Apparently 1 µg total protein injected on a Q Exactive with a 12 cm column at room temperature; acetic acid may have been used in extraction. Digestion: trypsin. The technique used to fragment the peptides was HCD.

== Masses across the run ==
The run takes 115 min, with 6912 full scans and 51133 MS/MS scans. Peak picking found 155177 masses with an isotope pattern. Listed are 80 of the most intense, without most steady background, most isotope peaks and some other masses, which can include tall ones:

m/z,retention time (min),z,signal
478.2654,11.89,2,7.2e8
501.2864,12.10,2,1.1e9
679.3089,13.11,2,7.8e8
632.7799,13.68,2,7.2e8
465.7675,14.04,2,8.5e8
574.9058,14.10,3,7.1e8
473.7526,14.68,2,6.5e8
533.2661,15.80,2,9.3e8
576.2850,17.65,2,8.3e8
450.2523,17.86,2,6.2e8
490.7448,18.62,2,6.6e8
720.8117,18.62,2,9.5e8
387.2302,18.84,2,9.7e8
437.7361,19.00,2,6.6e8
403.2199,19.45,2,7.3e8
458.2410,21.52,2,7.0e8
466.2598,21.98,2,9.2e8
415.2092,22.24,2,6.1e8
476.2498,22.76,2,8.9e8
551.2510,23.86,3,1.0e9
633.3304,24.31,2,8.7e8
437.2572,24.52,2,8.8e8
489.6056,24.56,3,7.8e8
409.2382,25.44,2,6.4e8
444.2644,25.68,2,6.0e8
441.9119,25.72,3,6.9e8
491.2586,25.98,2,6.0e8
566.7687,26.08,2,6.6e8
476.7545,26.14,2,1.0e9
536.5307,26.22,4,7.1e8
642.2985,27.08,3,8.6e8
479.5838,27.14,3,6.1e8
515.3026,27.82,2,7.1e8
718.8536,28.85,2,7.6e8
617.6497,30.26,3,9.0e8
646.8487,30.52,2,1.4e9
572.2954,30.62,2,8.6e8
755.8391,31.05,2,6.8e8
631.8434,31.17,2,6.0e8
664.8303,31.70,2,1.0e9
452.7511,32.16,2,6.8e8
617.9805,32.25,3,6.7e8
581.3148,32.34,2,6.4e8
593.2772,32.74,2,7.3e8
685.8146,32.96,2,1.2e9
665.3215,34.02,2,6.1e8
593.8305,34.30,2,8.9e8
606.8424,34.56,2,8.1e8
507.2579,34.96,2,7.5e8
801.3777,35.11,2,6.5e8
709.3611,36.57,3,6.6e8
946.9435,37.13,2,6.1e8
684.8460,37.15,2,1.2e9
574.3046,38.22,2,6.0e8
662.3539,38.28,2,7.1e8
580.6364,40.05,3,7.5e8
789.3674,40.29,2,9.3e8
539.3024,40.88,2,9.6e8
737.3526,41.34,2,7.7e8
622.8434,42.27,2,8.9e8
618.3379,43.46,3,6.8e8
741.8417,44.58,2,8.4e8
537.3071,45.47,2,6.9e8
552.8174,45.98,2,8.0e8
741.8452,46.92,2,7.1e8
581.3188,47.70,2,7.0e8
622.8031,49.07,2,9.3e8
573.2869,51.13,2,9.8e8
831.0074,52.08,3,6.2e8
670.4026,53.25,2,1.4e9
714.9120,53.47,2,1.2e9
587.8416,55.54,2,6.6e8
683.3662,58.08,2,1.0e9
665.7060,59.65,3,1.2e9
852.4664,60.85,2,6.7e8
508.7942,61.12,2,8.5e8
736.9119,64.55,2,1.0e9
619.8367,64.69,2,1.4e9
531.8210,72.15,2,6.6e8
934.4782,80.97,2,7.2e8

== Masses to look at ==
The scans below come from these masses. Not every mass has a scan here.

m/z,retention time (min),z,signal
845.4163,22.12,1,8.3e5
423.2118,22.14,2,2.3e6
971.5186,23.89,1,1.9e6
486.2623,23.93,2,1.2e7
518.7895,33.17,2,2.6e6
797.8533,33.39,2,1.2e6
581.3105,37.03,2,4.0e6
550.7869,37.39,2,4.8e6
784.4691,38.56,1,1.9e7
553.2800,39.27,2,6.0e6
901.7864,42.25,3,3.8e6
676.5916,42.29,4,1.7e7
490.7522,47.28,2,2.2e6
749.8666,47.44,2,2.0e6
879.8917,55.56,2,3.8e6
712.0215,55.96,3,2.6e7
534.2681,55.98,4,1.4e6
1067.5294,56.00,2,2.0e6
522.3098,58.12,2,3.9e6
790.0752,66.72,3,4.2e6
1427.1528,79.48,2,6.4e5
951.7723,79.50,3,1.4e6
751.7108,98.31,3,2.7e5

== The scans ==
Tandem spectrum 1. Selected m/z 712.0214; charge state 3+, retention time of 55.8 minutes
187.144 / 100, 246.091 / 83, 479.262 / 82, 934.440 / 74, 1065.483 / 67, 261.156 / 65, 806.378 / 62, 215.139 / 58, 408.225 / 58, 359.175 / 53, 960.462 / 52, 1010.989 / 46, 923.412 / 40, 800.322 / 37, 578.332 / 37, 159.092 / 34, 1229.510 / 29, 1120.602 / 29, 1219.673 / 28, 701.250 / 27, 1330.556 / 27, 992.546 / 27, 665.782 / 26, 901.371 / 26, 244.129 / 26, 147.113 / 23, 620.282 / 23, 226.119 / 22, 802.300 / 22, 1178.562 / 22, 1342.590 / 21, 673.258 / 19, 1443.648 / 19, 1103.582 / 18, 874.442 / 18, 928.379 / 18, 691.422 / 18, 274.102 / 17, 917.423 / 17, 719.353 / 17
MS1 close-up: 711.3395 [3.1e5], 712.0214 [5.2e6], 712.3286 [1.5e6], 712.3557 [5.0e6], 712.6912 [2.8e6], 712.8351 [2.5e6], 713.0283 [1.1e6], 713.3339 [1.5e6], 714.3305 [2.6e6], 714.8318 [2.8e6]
ID: ITGDFEDHVQSVDIVAFNK
Probability: 99%
Peak assignments:
187.144 / 100 a2, 246.091 / 83 none, 479.262 / 82 y4, 934.440 / 74 none, 1065.483 / 67 none, 261.156 / 65 y2, 806.378 / 62 none, 215.139 / 58 b2, 408.225 / 58 y3, 359.175 / 53 none, 960.462 / 52 y17^2, 1010.989 / 46 y18^2, 923.412 / 40 none, 800.322 / 37 none, 578.332 / 37 y5, 159.092 / 34 none, 1229.510 / 29 none, 1120.602 / 29 y10, 1219.673 / 28 y11, 701.250 / 27 none, 1330.556 / 27 none, 992.546 / 27 y9, 665.782 / 26 none, 901.371 / 26 none, 244.129 / 26 y2-NH3, 147.113 / 23 y1, 620.282 / 23 none, 226.119 / 22 none, 802.300 / 22 none, 1178.562 / 22 none, 1342.590 / 21 none, 673.258 / 19 none, 1443.648 / 19 b13, 1103.582 / 18 y10-NH3, 874.442 / 18 y15^2, 928.379 / 18 none, 691.422 / 18 y6, 274.102 / 17 internal-TGD, 917.423 / 17 none, 719.353 / 17 none

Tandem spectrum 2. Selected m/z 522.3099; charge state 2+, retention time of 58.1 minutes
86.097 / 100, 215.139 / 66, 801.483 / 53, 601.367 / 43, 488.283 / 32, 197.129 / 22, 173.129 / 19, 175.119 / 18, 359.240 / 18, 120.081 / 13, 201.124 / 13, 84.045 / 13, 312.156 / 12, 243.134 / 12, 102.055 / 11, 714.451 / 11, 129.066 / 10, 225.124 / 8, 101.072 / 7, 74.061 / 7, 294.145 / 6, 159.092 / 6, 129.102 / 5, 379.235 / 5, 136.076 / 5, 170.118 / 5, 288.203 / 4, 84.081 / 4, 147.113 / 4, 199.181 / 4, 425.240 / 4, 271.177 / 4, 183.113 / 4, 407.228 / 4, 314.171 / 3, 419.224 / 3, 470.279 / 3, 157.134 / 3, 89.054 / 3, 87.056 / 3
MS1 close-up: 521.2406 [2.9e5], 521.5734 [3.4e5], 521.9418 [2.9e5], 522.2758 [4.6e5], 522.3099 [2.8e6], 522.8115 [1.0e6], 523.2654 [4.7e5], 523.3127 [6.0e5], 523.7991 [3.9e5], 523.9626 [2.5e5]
ID: EISLLEAIR
Probability: 99%
Peak assignments:
86.097 / 100 Imm-L/I, 215.139 / 66 a2, 801.483 / 53 y7, 601.367 / 43 y5, 488.283 / 32 y4, 197.129 / 22 none, 173.129 / 19 internal-IS-CO, 175.119 / 18 y1, 359.240 / 18 y3, 120.081 / 13 none, 201.124 / 13 internal-IS, 84.045 / 13 Imm-E-H2O, 312.156 / 12 b3-H2O, 243.134 / 12 b2, 102.055 / 11 a1, 714.451 / 11 y6, 129.066 / 10 none, 225.124 / 8 b2-H2O, 101.072 / 7 none, 74.061 / 7 none, 294.145 / 6 none, 159.092 / 6 none, 129.102 / 5 none, 379.235 / 5 none, 136.076 / 5 none, 170.118 / 5 none, 288.203 / 4 y2, 84.081 / 4 none, 147.113 / 4 none, 199.181 / 4 none, 425.240 / 4 b4-H2O, 271.177 / 4 y2-NH3, 183.113 / 4 internal-IS-H2O, 407.228 / 4 none, 314.171 / 3 internal-LEA, 419.224 / 3 none, 470.279 / 3 none, 157.134 / 3 none, 89.054 / 3 none, 87.056 / 3 none

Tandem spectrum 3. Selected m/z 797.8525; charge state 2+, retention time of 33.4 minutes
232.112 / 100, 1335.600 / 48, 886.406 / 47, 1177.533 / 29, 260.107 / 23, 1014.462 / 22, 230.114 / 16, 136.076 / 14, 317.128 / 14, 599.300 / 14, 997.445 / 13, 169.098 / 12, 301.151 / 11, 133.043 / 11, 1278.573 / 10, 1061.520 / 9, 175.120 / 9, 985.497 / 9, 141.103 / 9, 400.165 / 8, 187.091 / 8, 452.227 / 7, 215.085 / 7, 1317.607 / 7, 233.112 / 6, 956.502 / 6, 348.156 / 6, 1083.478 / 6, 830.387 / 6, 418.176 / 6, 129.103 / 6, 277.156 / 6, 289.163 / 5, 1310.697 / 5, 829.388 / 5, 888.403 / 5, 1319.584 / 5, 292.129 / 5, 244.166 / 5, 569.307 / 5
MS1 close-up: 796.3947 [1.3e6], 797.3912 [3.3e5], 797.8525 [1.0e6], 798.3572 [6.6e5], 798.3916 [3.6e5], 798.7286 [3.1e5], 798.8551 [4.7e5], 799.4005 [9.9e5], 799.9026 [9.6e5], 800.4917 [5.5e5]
ID: C[Carbamidomethyl]VGTYQGTEFYNR
Probability: 99%
Peak assignments:
232.112 / 100 a2, 1335.600 / 48 y11, 886.406 / 47 y7, 1177.533 / 29 y9, 260.107 / 23 b2, 1014.462 / 22 y8, 230.114 / 16 none, 136.076 / 14 Imm-Y, 317.128 / 14 b3, 599.300 / 14 y4, 997.445 / 13 y8-NH3, 169.098 / 12 none, 301.151 / 11 none, 133.043 / 11 a1, 1278.573 / 10 y10, 1061.520 / 9 none, 175.120 / 9 y1, 985.497 / 9 none, 141.103 / 9 none, 400.165 / 8 b4-H2O, 187.091 / 8 none, 452.227 / 7 y3, 215.085 / 7 none, 1317.607 / 7 y11-H2O, 233.112 / 6 none, 956.502 / 6 none, 348.156 / 6 none, 1083.478 / 6 none, 830.387 / 6 none, 418.176 / 6 b4, 129.103 / 6 none, 277.156 / 6 none, 289.163 / 5 y2, 1310.697 / 5 none, 829.388 / 5 y6, 888.403 / 5 none, 1319.584 / 5 none, 292.129 / 5 internal-YQ, 244.166 / 5 none, 569.307 / 5 none

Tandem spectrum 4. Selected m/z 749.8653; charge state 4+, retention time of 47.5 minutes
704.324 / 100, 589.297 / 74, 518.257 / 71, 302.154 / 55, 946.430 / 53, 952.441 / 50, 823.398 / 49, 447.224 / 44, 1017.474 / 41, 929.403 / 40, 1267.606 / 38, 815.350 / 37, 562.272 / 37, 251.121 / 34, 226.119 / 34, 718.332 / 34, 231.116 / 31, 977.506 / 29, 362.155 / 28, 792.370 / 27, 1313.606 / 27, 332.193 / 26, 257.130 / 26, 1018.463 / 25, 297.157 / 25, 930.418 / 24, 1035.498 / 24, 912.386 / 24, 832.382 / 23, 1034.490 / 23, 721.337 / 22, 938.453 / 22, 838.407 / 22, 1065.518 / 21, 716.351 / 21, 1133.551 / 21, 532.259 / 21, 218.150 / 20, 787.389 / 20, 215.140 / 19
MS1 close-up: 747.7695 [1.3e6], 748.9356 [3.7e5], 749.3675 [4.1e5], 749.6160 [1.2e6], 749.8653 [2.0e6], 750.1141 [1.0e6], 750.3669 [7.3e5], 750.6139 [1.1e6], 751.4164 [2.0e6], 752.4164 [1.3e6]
ID: AVMFTVEITEPHQQAPGAAANQDAADNAK isolated at M+1
Probability: 90%
Peak assignments:
704.324 / 100 y7, 589.297 / 74 y6, 518.257 / 71 y5, 302.154 / 55 b3, 946.430 / 53 y9, 952.441 / 50 none, 823.398 / 49 none, 447.224 / 44 y4, 1017.474 / 41 y10, 929.403 / 40 y9-NH3, 1267.606 / 38 none, 815.350 / 37 y8-NH3, 562.272 / 37 internal-PHQQA, 251.121 / 34 y5-NH3^2, 226.119 / 34 internal-APG, 718.332 / 34 none, 231.116 / 31 internal-VM, 977.506 / 29 none, 362.155 / 28 none, 792.370 / 27 none, 1313.606 / 27 y14, 332.193 / 26 y3, 257.130 / 26 none, 1018.463 / 25 none, 297.157 / 25 internal-QAP, 930.418 / 24 none, 1035.498 / 24 none, 912.386 / 24 none, 832.382 / 23 y8, 1034.490 / 23 none, 721.337 / 22 none, 938.453 / 22 none, 838.407 / 22 none, 1065.518 / 21 none, 716.351 / 21 none, 1133.551 / 21 none, 532.259 / 21 b5-H2O, 218.150 / 20 y2, 787.389 / 20 none, 215.140 / 19 internal-IT

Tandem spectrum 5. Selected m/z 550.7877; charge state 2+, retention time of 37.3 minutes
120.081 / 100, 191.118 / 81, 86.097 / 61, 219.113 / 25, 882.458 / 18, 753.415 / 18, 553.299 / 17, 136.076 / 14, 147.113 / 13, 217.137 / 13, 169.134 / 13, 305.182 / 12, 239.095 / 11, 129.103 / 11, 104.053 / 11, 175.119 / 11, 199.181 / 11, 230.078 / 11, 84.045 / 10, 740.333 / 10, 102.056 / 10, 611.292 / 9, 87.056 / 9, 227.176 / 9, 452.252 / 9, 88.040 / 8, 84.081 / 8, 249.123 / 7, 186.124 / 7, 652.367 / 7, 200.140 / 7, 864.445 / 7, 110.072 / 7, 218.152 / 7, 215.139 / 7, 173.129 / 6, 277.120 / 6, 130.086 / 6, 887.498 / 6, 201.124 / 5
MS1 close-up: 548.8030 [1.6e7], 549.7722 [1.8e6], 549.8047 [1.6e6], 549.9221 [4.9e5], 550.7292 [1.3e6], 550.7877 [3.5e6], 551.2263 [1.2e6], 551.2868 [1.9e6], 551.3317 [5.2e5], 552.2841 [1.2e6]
ID: AFETVTFSAK
Probability: 99%
Peak assignments:
120.081 / 100 Imm-F, 191.118 / 81 a2, 86.097 / 61 none, 219.113 / 25 b2, 882.458 / 18 y8, 753.415 / 18 y7, 553.299 / 17 y5, 136.076 / 14 none, 147.113 / 13 y1, 217.137 / 13 none, 169.134 / 13 none, 305.182 / 12 y3, 239.095 / 11 none, 129.103 / 11 y1-H2O, 104.053 / 11 none, 175.119 / 11 none, 199.181 / 11 none, 230.078 / 11 none, 84.045 / 10 Imm-E-H2O, 740.333 / 10 none, 102.056 / 10 Imm-E, 611.292 / 9 none, 87.056 / 9 none, 227.176 / 9 none, 452.252 / 9 y4, 88.040 / 8 none, 84.081 / 8 Imm-K-NH3, 249.123 / 7 internal-TF, 186.124 / 7 none, 652.367 / 7 y6, 200.140 / 7 y2-H2O, 864.445 / 7 y8-H2O, 110.072 / 7 none, 218.152 / 7 y2, 215.139 / 7 none, 173.129 / 6 none, 277.120 / 6 internal-FE, 130.086 / 6 y1-NH3, 887.498 / 6 none, 201.124 / 5 y2-NH3

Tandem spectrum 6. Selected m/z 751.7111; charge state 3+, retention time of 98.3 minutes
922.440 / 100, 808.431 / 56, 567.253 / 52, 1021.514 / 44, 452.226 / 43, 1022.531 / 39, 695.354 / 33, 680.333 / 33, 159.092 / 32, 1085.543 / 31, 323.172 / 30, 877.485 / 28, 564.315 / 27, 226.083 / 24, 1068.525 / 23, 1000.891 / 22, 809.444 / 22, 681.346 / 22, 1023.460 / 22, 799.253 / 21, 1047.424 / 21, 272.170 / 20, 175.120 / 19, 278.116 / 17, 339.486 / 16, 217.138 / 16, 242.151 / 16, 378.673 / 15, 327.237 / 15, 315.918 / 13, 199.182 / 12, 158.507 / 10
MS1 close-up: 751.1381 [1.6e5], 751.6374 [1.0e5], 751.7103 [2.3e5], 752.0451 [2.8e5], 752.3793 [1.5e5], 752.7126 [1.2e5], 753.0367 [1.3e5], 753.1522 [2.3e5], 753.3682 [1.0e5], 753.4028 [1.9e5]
ID: PGPALQMIYNFVNQLDYNR
Probability: 99%
Peak assignments:
922.440 / 100 y7, 808.431 / 56 b8, 567.253 / 52 y4, 1021.514 / 44 y8, 452.226 / 43 y3, 1022.531 / 39 none, 695.354 / 33 b7, 680.333 / 33 y5, 159.092 / 32 none, 1085.543 / 31 b10, 323.172 / 30 b4, 877.485 / 28 none, 564.315 / 27 b6, 226.083 / 24 none, 1068.525 / 23 b10-NH3, 1000.891 / 22 none, 809.444 / 22 none, 681.346 / 22 none, 1023.460 / 22 none, 799.253 / 21 none, 1047.424 / 21 none, 272.170 / 20 none, 175.120 / 19 y1, 278.116 / 17 internal-YN, 339.486 / 16 none, 217.138 / 16 none, 242.151 / 16 internal-LQ, 378.673 / 15 none, 327.237 / 15 none, 315.918 / 13 none, 199.182 / 12 none, 158.507 / 10 none

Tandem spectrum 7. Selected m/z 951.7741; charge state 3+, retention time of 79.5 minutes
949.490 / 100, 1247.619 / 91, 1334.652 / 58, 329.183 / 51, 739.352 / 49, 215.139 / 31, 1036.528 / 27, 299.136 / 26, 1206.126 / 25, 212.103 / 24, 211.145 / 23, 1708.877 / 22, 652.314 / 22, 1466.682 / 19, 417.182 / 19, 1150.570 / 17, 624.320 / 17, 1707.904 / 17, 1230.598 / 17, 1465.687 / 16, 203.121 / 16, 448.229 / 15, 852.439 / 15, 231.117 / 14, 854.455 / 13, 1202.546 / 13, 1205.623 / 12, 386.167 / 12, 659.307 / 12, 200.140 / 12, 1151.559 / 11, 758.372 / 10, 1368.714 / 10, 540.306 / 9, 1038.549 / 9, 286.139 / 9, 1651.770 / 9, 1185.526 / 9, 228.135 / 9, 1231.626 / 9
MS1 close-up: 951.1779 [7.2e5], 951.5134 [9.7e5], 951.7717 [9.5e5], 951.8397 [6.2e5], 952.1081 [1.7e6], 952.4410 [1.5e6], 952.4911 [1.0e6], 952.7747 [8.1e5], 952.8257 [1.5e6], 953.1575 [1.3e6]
ID: VMGEVELDNSQWMSPNSPLSGFSWR
Probability: 99%
Peak assignments:
949.490 / 100 y8, 1247.619 / 91 y11, 1334.652 / 58 y12, 329.183 / 51 none, 739.352 / 49 y6, 215.139 / 31 none, 1036.528 / 27 y9, 299.136 / 26 internal-SPN, 1206.126 / 25 none, 212.103 / 24 internal-PN, 211.145 / 23 internal-PL, 1708.877 / 22 none, 652.314 / 22 y5, 1466.682 / 19 y13 isotope, 417.182 / 19 b4, 1150.570 / 17 y10, 624.320 / 17 y11^2, 1707.904 / 17 none, 1230.598 / 17 y11-NH3, 1465.687 / 16 y13, 203.121 / 16 a2, 448.229 / 15 y3, 852.439 / 15 y7, 231.117 / 14 b2, 854.455 / 13 none, 1202.546 / 13 b11, 1205.623 / 12 none, 386.167 / 12 internal-SPNS, 659.307 / 12 y12-NH3^2, 200.140 / 12 none, 1151.559 / 11 none, 758.372 / 10 b7, 1368.714 / 10 none, 540.306 / 9 none, 1038.549 / 9 none, 286.139 / 9 internal-GEV, 1651.770 / 9 y14, 1185.526 / 9 b11-NH3, 228.135 / 9 none, 1231.626 / 9 none

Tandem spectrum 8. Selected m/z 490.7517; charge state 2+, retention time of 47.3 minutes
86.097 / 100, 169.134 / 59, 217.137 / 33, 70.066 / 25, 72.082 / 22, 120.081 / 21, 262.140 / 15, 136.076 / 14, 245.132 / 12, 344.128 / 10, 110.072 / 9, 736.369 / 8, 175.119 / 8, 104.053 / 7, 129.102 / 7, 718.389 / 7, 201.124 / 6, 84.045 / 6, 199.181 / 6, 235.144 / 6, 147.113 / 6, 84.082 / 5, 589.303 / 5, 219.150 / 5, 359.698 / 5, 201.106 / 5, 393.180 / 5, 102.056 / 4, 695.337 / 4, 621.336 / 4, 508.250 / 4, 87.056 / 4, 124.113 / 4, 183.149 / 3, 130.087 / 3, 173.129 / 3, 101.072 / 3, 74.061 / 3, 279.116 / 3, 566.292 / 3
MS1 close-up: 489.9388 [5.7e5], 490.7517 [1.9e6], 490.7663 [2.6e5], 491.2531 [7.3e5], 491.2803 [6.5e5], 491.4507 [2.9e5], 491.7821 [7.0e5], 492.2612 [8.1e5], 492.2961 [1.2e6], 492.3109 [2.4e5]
ID: LMFVPMDK
Probability: 99%
Peak assignments:
86.097 / 100 Imm-L/I, 169.134 / 59 none, 217.137 / 33 a2, 70.066 / 25 Imm-P, 72.082 / 22 Imm-V, 120.081 / 21 Imm-F, 262.140 / 15 y2, 136.076 / 14 none, 245.132 / 12 b2, 344.128 / 10 internal-PMD, 110.072 / 9 none, 736.369 / 8 y6, 175.119 / 8 none, 104.053 / 7 Imm-M, 129.102 / 7 y1-H2O, 718.389 / 7 none, 201.124 / 6 none, 84.045 / 6 none, 199.181 / 6 none, 235.144 / 6 none, 147.113 / 6 y1, 84.082 / 5 Imm-K-NH3, 589.303 / 5 y5, 219.150 / 5 none, 359.698 / 5 none, 201.106 / 5 none, 393.180 / 5 y3, 102.056 / 4 none, 695.337 / 4 none, 621.336 / 4 none, 508.250 / 4 none, 87.056 / 4 none, 124.113 / 4 none, 183.149 / 3 none, 130.087 / 3 y1-NH3, 173.129 / 3 none, 101.072 / 3 none, 74.061 / 3 none, 279.116 / 3 internal-MF, 566.292 / 3 none

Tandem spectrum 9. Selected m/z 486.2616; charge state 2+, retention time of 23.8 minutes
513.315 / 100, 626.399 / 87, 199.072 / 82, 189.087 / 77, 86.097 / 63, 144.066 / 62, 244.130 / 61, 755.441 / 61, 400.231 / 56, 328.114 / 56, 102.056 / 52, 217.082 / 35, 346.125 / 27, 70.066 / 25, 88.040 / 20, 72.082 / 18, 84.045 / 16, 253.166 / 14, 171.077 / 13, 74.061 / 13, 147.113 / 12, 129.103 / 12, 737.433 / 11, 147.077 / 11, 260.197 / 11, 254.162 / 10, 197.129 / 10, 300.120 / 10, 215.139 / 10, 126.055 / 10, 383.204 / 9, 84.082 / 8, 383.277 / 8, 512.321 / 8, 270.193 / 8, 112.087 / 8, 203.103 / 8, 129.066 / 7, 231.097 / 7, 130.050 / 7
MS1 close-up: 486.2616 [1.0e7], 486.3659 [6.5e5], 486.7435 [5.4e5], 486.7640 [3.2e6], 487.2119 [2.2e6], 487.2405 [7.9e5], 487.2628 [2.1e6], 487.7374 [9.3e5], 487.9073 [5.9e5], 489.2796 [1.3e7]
ID: ESEIQPLR
Probability: 90%
Peak assignments:
513.315 / 100 y4, 626.399 / 87 y5, 199.072 / 82 b2-H2O, 189.087 / 77 a2, 86.097 / 63 Imm-L/I, 144.066 / 62 none, 244.130 / 61 none, 755.441 / 61 y6, 400.231 / 56 none, 328.114 / 56 b3-H2O, 102.056 / 52 a1, 217.082 / 35 b2, 346.125 / 27 b3, 70.066 / 25 Imm-P, 88.040 / 20 none, 72.082 / 18 none, 84.045 / 16 Imm-E-H2O, 253.166 / 14 none, 171.077 / 13 none, 74.061 / 13 none, 147.113 / 12 none, 129.103 / 12 none, 737.433 / 11 y6-H2O, 147.077 / 11 none, 260.197 / 11 none, 254.162 / 10 none, 197.129 / 10 none, 300.120 / 10 none, 215.139 / 10 none, 126.055 / 10 none, 383.204 / 9 none, 84.082 / 8 none, 383.277 / 8 none, 512.321 / 8 none, 270.193 / 8 y2-H2O, 112.087 / 8 Imm-R-NH3, 203.103 / 8 none, 129.066 / 7 none, 231.097 / 7 none, 130.050 / 7 none

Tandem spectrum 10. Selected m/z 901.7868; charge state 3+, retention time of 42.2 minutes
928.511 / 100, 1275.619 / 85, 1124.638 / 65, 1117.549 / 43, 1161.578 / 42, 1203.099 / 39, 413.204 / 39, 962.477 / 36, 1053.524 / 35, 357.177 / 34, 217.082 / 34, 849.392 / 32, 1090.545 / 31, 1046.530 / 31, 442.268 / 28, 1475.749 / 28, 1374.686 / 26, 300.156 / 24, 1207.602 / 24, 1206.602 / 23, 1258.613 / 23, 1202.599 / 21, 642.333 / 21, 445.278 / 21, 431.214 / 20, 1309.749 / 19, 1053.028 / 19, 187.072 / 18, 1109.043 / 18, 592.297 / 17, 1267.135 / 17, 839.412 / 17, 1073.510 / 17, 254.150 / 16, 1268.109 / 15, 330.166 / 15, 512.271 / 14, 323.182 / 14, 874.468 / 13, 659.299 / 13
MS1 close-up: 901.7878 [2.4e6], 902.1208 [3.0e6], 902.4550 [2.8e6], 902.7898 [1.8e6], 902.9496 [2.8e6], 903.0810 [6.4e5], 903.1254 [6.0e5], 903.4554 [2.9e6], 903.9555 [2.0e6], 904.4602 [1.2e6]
ID: GIEGIENEDNWHGKPVPEGTVNAIK
Probability: 90%
Peak assignments:
928.511 / 100 y9, 1275.619 / 85 none, 1124.638 / 65 y11, 1117.549 / 43 y20^2, 1161.578 / 42 none, 1203.099 / 39 y22^2 isotope, 413.204 / 39 none, 962.477 / 36 none, 1053.524 / 35 y19^2 isotope, 357.177 / 34 b4, 217.082 / 34 none, 849.392 / 32 none, 1090.545 / 31 none, 1046.530 / 31 none, 442.268 / 28 none, 1475.749 / 28 none, 1374.686 / 26 none, 300.156 / 24 b3, 1207.602 / 24 none, 1206.602 / 23 none, 1258.613 / 23 y23-NH3^2, 1202.599 / 21 y22^2, 642.333 / 21 none, 445.278 / 21 y4, 431.214 / 20 none, 1309.749 / 19 y13, 1053.028 / 19 y19^2, 187.072 / 18 none, 1109.043 / 18 y20-NH3^2, 592.297 / 17 none, 1267.135 / 17 none, 839.412 / 17 none, 1073.510 / 17 none, 254.150 / 16 none, 1268.109 / 15 none, 330.166 / 15 none, 512.271 / 14 none, 323.182 / 14 internal-HGK, 874.468 / 13 none, 659.299 / 13 none

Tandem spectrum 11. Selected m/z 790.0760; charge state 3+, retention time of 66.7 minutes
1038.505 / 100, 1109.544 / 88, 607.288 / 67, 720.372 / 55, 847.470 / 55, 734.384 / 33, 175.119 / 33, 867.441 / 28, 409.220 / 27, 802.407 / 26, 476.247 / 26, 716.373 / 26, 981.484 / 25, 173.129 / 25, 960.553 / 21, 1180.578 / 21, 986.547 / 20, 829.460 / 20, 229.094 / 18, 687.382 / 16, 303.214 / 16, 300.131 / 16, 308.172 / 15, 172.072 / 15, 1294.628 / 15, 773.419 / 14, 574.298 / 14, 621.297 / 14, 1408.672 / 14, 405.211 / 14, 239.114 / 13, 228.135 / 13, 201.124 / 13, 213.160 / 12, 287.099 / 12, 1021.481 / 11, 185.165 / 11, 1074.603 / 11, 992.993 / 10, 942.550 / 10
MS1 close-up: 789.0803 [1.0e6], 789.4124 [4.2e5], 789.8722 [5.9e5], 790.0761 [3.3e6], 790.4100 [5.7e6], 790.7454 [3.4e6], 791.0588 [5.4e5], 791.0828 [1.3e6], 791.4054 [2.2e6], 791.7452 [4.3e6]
ID: LGHTPDILINNAAGNFIMATER
Probability: 99%
Peak assignments:
1038.505 / 100 y9, 1109.544 / 88 y10, 607.288 / 67 y5, 720.372 / 55 y6, 847.470 / 55 b8, 734.384 / 33 b7, 175.119 / 33 y1, 867.441 / 28 y7, 409.220 / 27 b4, 802.407 / 26 none, 476.247 / 26 y4, 716.373 / 26 b7-H2O, 981.484 / 25 y8, 173.129 / 25 none, 960.553 / 21 b9, 1180.578 / 21 y11, 986.547 / 20 none, 829.460 / 20 b8-H2O, 229.094 / 18 internal-NN, 687.382 / 16 none, 303.214 / 16 none, 300.131 / 16 internal-NNA, 308.172 / 15 b3, 172.072 / 15 internal-GN, 1294.628 / 15 y12, 773.419 / 14 none, 574.298 / 14 none, 621.297 / 14 b6, 1408.672 / 14 y13, 405.211 / 14 y3, 239.114 / 13 internal-HT, 228.135 / 13 internal-IN, 201.124 / 13 none, 213.160 / 12 none, 287.099 / 12 none, 1021.481 / 11 y9-NH3, 185.165 / 11 none, 1074.603 / 11 b10, 992.993 / 10 none, 942.550 / 10 b9-H2O

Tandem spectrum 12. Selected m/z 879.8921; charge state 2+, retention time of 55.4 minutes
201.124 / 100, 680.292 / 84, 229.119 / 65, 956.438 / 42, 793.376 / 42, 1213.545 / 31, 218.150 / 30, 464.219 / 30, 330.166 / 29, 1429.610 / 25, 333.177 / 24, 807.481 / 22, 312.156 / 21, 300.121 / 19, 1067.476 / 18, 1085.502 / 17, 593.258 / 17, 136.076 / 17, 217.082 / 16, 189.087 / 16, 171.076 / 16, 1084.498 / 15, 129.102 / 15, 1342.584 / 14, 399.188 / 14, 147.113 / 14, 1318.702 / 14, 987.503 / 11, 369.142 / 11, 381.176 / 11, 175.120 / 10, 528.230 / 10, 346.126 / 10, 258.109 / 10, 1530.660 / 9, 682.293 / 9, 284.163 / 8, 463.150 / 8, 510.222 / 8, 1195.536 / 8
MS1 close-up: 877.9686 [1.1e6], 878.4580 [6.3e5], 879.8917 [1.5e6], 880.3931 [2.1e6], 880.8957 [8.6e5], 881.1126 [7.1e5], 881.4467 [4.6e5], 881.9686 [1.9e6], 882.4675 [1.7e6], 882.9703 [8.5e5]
ID: DLTSEEQYISEMDAK
Probability: 99%
Peak assignments:
201.124 / 100 a2, 680.292 / 84 y6, 229.119 / 65 b2, 956.438 / 42 y8, 793.376 / 42 y7, 1213.545 / 31 y10, 218.150 / 30 y2, 464.219 / 30 y4, 330.166 / 29 b3, 1429.610 / 25 y12, 333.177 / 24 y3, 807.481 / 22 none, 312.156 / 21 b3-H2O, 300.121 / 19 none, 1067.476 / 18 y9-NH3, 1085.502 / 17 y9 isotope, 593.258 / 17 y5, 136.076 / 17 Imm-Y, 217.082 / 16 internal-SE, 189.087 / 16 internal-TS, 171.076 / 16 internal-TS-H2O, 1084.498 / 15 y9, 129.102 / 15 y1-H2O, 1342.584 / 14 y11, 399.188 / 14 b4-H2O, 147.113 / 14 y1, 1318.702 / 14 none, 987.503 / 11 none, 369.142 / 11 none, 381.176 / 11 none, 175.120 / 10 none, 528.230 / 10 b5-H2O, 346.126 / 10 internal-SEE, 258.109 / 10 internal-EQ, 1530.660 / 9 y13, 682.293 / 9 none, 284.163 / 8 none, 463.150 / 8 internal-SEMD, 510.222 / 8 none, 1195.536 / 8 y10-H2O

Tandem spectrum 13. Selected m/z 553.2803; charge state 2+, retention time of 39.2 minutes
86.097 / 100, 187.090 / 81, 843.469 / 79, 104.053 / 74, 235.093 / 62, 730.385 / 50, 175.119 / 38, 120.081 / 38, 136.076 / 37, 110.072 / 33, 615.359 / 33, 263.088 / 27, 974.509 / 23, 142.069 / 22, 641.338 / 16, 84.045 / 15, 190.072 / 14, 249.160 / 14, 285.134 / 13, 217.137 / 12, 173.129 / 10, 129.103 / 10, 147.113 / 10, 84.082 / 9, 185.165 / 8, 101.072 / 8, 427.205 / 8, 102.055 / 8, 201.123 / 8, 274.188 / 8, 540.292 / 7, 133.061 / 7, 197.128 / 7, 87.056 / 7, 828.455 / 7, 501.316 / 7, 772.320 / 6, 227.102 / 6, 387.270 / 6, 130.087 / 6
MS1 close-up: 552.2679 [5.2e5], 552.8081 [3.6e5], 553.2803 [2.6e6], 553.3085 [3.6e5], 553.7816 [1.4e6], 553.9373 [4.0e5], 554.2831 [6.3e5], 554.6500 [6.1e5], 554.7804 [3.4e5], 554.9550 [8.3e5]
ID: MMLDNNLVR
Probability: 99%
Peak assignments:
86.097 / 100 Imm-L/I, 187.090 / 81 none, 843.469 / 79 y7, 104.053 / 74 Imm-M, 235.093 / 62 a2, 730.385 / 50 y6, 175.119 / 38 y1, 120.081 / 38 none, 136.076 / 37 none, 110.072 / 33 none, 615.359 / 33 y5, 263.088 / 27 b2, 974.509 / 23 y8, 142.069 / 22 none, 641.338 / 16 none, 84.045 / 15 none, 190.072 / 14 none, 249.160 / 14 none, 285.134 / 13 none, 217.137 / 12 none, 173.129 / 10 none, 129.103 / 10 none, 147.113 / 10 none, 84.082 / 9 none, 185.165 / 8 none, 101.072 / 8 none, 427.205 / 8 none, 102.055 / 8 none, 201.123 / 8 none, 274.188 / 8 y2, 540.292 / 7 none, 133.061 / 7 none, 197.128 / 7 none, 87.056 / 7 Imm-N, 828.455 / 7 none, 501.316 / 7 y4, 772.320 / 6 none, 227.102 / 6 none, 387.270 / 6 y3, 130.087 / 6 none

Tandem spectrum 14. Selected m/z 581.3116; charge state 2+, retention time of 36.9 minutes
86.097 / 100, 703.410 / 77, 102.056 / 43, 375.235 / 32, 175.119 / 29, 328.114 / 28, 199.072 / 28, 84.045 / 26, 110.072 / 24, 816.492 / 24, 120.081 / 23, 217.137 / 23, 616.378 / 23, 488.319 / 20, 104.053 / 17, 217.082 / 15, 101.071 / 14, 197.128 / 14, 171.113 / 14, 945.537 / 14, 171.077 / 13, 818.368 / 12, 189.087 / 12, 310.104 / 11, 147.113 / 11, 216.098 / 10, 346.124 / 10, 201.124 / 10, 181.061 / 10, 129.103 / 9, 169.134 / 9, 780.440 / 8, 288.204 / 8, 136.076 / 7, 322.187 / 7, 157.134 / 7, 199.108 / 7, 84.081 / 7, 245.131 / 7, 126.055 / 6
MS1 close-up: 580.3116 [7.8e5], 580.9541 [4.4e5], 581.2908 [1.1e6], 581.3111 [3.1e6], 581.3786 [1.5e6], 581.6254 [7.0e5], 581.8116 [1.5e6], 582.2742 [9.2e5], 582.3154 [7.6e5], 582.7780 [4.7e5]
ID: ESELSQISIR
Probability: 99%
Peak assignments:
86.097 / 100 Imm-L/I, 703.410 / 77 y6, 102.056 / 43 a1, 375.235 / 32 y3, 175.119 / 29 y1, 328.114 / 28 b3-H2O, 199.072 / 28 b2-H2O, 84.045 / 26 Imm-E-H2O, 110.072 / 24 none, 816.492 / 24 y7, 120.081 / 23 none, 217.137 / 23 none, 616.378 / 23 y5, 488.319 / 20 y4, 104.053 / 17 none, 217.082 / 15 b2, 101.071 / 14 Imm-Q, 197.128 / 14 none, 171.113 / 14 none, 945.537 / 14 y8, 171.077 / 13 none, 818.368 / 12 none, 189.087 / 12 a2, 310.104 / 11 none, 147.113 / 11 none, 216.098 / 10 internal-SQ, 346.124 / 10 b3, 201.124 / 10 internal-LS, 181.061 / 10 none, 129.103 / 9 none, 169.134 / 9 none, 780.440 / 8 none, 288.204 / 8 y2, 136.076 / 7 none, 322.187 / 7 none, 157.134 / 7 none, 199.108 / 7 none, 84.081 / 7 none, 245.131 / 7 none, 126.055 / 6 none

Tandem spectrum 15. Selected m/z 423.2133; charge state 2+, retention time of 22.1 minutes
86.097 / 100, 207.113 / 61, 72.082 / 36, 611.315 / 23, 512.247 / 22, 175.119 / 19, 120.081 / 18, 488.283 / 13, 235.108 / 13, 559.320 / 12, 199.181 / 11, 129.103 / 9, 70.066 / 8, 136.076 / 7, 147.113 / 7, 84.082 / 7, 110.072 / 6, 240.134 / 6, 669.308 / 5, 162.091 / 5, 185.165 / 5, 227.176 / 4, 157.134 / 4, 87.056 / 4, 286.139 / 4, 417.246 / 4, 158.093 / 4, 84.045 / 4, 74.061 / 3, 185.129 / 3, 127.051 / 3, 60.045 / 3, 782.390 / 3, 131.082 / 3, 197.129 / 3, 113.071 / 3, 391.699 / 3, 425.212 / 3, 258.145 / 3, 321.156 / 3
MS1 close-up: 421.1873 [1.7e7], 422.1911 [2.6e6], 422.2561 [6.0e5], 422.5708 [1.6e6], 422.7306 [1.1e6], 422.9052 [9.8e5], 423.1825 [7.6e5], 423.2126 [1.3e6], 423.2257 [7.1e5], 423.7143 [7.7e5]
ID: SFVSSYR
Probability: 98%
Peak assignments:
86.097 / 100 none, 207.113 / 61 a2, 72.082 / 36 Imm-V, 611.315 / 23 y5, 512.247 / 22 y4, 175.119 / 19 y1, 120.081 / 18 Imm-F, 488.283 / 13 none, 235.108 / 13 b2, 559.320 / 12 none, 199.181 / 11 none, 129.103 / 9 none, 70.066 / 8 none, 136.076 / 7 Imm-Y, 147.113 / 7 none, 84.082 / 7 none, 110.072 / 6 none, 240.134 / 6 none, 669.308 / 5 none, 162.091 / 5 none, 185.165 / 5 none, 227.176 / 4 none, 157.134 / 4 none, 87.056 / 4 none, 286.139 / 4 none, 417.246 / 4 none, 158.093 / 4 y1-NH3, 84.045 / 4 none, 74.061 / 3 none, 185.129 / 3 none, 127.051 / 3 none, 60.045 / 3 a1, 782.390 / 3 none, 131.082 / 3 none, 197.129 / 3 none, 113.071 / 3 none, 391.699 / 3 none, 425.212 / 3 y3, 258.145 / 3 none, 321.156 / 3 y2-NH3

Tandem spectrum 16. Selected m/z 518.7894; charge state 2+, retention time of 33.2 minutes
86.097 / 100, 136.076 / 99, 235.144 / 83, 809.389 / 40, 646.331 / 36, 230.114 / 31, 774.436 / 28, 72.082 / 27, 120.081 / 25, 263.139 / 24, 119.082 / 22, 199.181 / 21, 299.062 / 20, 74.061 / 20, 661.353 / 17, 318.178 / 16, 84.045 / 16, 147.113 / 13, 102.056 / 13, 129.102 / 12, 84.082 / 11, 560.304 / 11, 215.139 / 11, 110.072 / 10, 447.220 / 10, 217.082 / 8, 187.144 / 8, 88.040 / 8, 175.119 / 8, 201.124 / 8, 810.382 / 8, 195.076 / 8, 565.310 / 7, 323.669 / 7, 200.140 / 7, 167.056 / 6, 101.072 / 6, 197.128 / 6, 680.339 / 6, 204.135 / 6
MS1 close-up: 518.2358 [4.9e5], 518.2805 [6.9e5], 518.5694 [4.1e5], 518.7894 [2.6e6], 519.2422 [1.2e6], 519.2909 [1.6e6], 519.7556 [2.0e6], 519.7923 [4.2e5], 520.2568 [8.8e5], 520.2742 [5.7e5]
ID: YVLTLENGK
Probability: 99%
Peak assignments:
86.097 / 100 Imm-L/I, 136.076 / 99 Imm-Y, 235.144 / 83 a2, 809.389 / 40 none, 646.331 / 36 none, 230.114 / 31 none, 774.436 / 28 y7, 72.082 / 27 Imm-V, 120.081 / 25 none, 263.139 / 24 b2, 119.082 / 22 none, 199.181 / 21 none, 299.062 / 20 none, 74.061 / 20 Imm-T, 661.353 / 17 y6, 318.178 / 16 y3, 84.045 / 16 Imm-E-H2O, 147.113 / 13 y1, 102.056 / 13 Imm-E, 129.102 / 12 y1-H2O, 84.082 / 11 Imm-K-NH3, 560.304 / 11 y5, 215.139 / 11 internal-LT, 110.072 / 10 none, 447.220 / 10 y4, 217.082 / 8 none, 187.144 / 8 internal-LT-CO, 88.040 / 8 none, 175.119 / 8 none, 201.124 / 8 none, 810.382 / 8 none, 195.076 / 8 none, 565.310 / 7 none, 323.669 / 7 none, 200.140 / 7 none, 167.056 / 6 none, 101.072 / 6 none, 197.128 / 6 internal-LT-H2O, 680.339 / 6 none, 204.135 / 6 y2

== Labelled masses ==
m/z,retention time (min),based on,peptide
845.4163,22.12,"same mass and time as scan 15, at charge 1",SFVSSYR
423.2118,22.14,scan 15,SFVSSYR
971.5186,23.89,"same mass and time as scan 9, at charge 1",ESEIQPLR
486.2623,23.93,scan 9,ESEIQPLR
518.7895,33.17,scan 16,YVLTLENGK
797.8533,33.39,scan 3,C[Carbamidomethyl]VGTYQGTEFYNR
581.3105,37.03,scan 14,ESELSQISIR
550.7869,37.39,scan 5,AFETVTFSAK
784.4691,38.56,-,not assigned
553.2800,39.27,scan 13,MMLDNNLVR
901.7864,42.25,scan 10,GIEGIENEDNWHGKPVPEGTVNAIK
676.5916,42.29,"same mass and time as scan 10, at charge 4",GIEGIENEDNWHGKPVPEGTVNAIK
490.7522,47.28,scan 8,LMFVPMDK
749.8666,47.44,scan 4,AVMFTVEITEPHQQAPGAAANQDAADNAK isolated at M+1
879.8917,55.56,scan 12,DLTSEEQYISEMDAK
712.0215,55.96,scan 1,ITGDFEDHVQSVDIVAFNK
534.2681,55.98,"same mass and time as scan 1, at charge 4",ITGDFEDHVQSVDIVAFNK
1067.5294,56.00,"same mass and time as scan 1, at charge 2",ITGDFEDHVQSVDIVAFNK
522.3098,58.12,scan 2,EISLLEAIR
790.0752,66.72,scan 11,LGHTPDILINNAAGNFIMATER
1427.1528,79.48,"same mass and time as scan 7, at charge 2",VMGEVELDNSQWMSPNSPLSGFSWR
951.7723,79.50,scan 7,VMGEVELDNSQWMSPNSPLSGFSWR
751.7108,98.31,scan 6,PGPALQMIYNFVNQLDYNR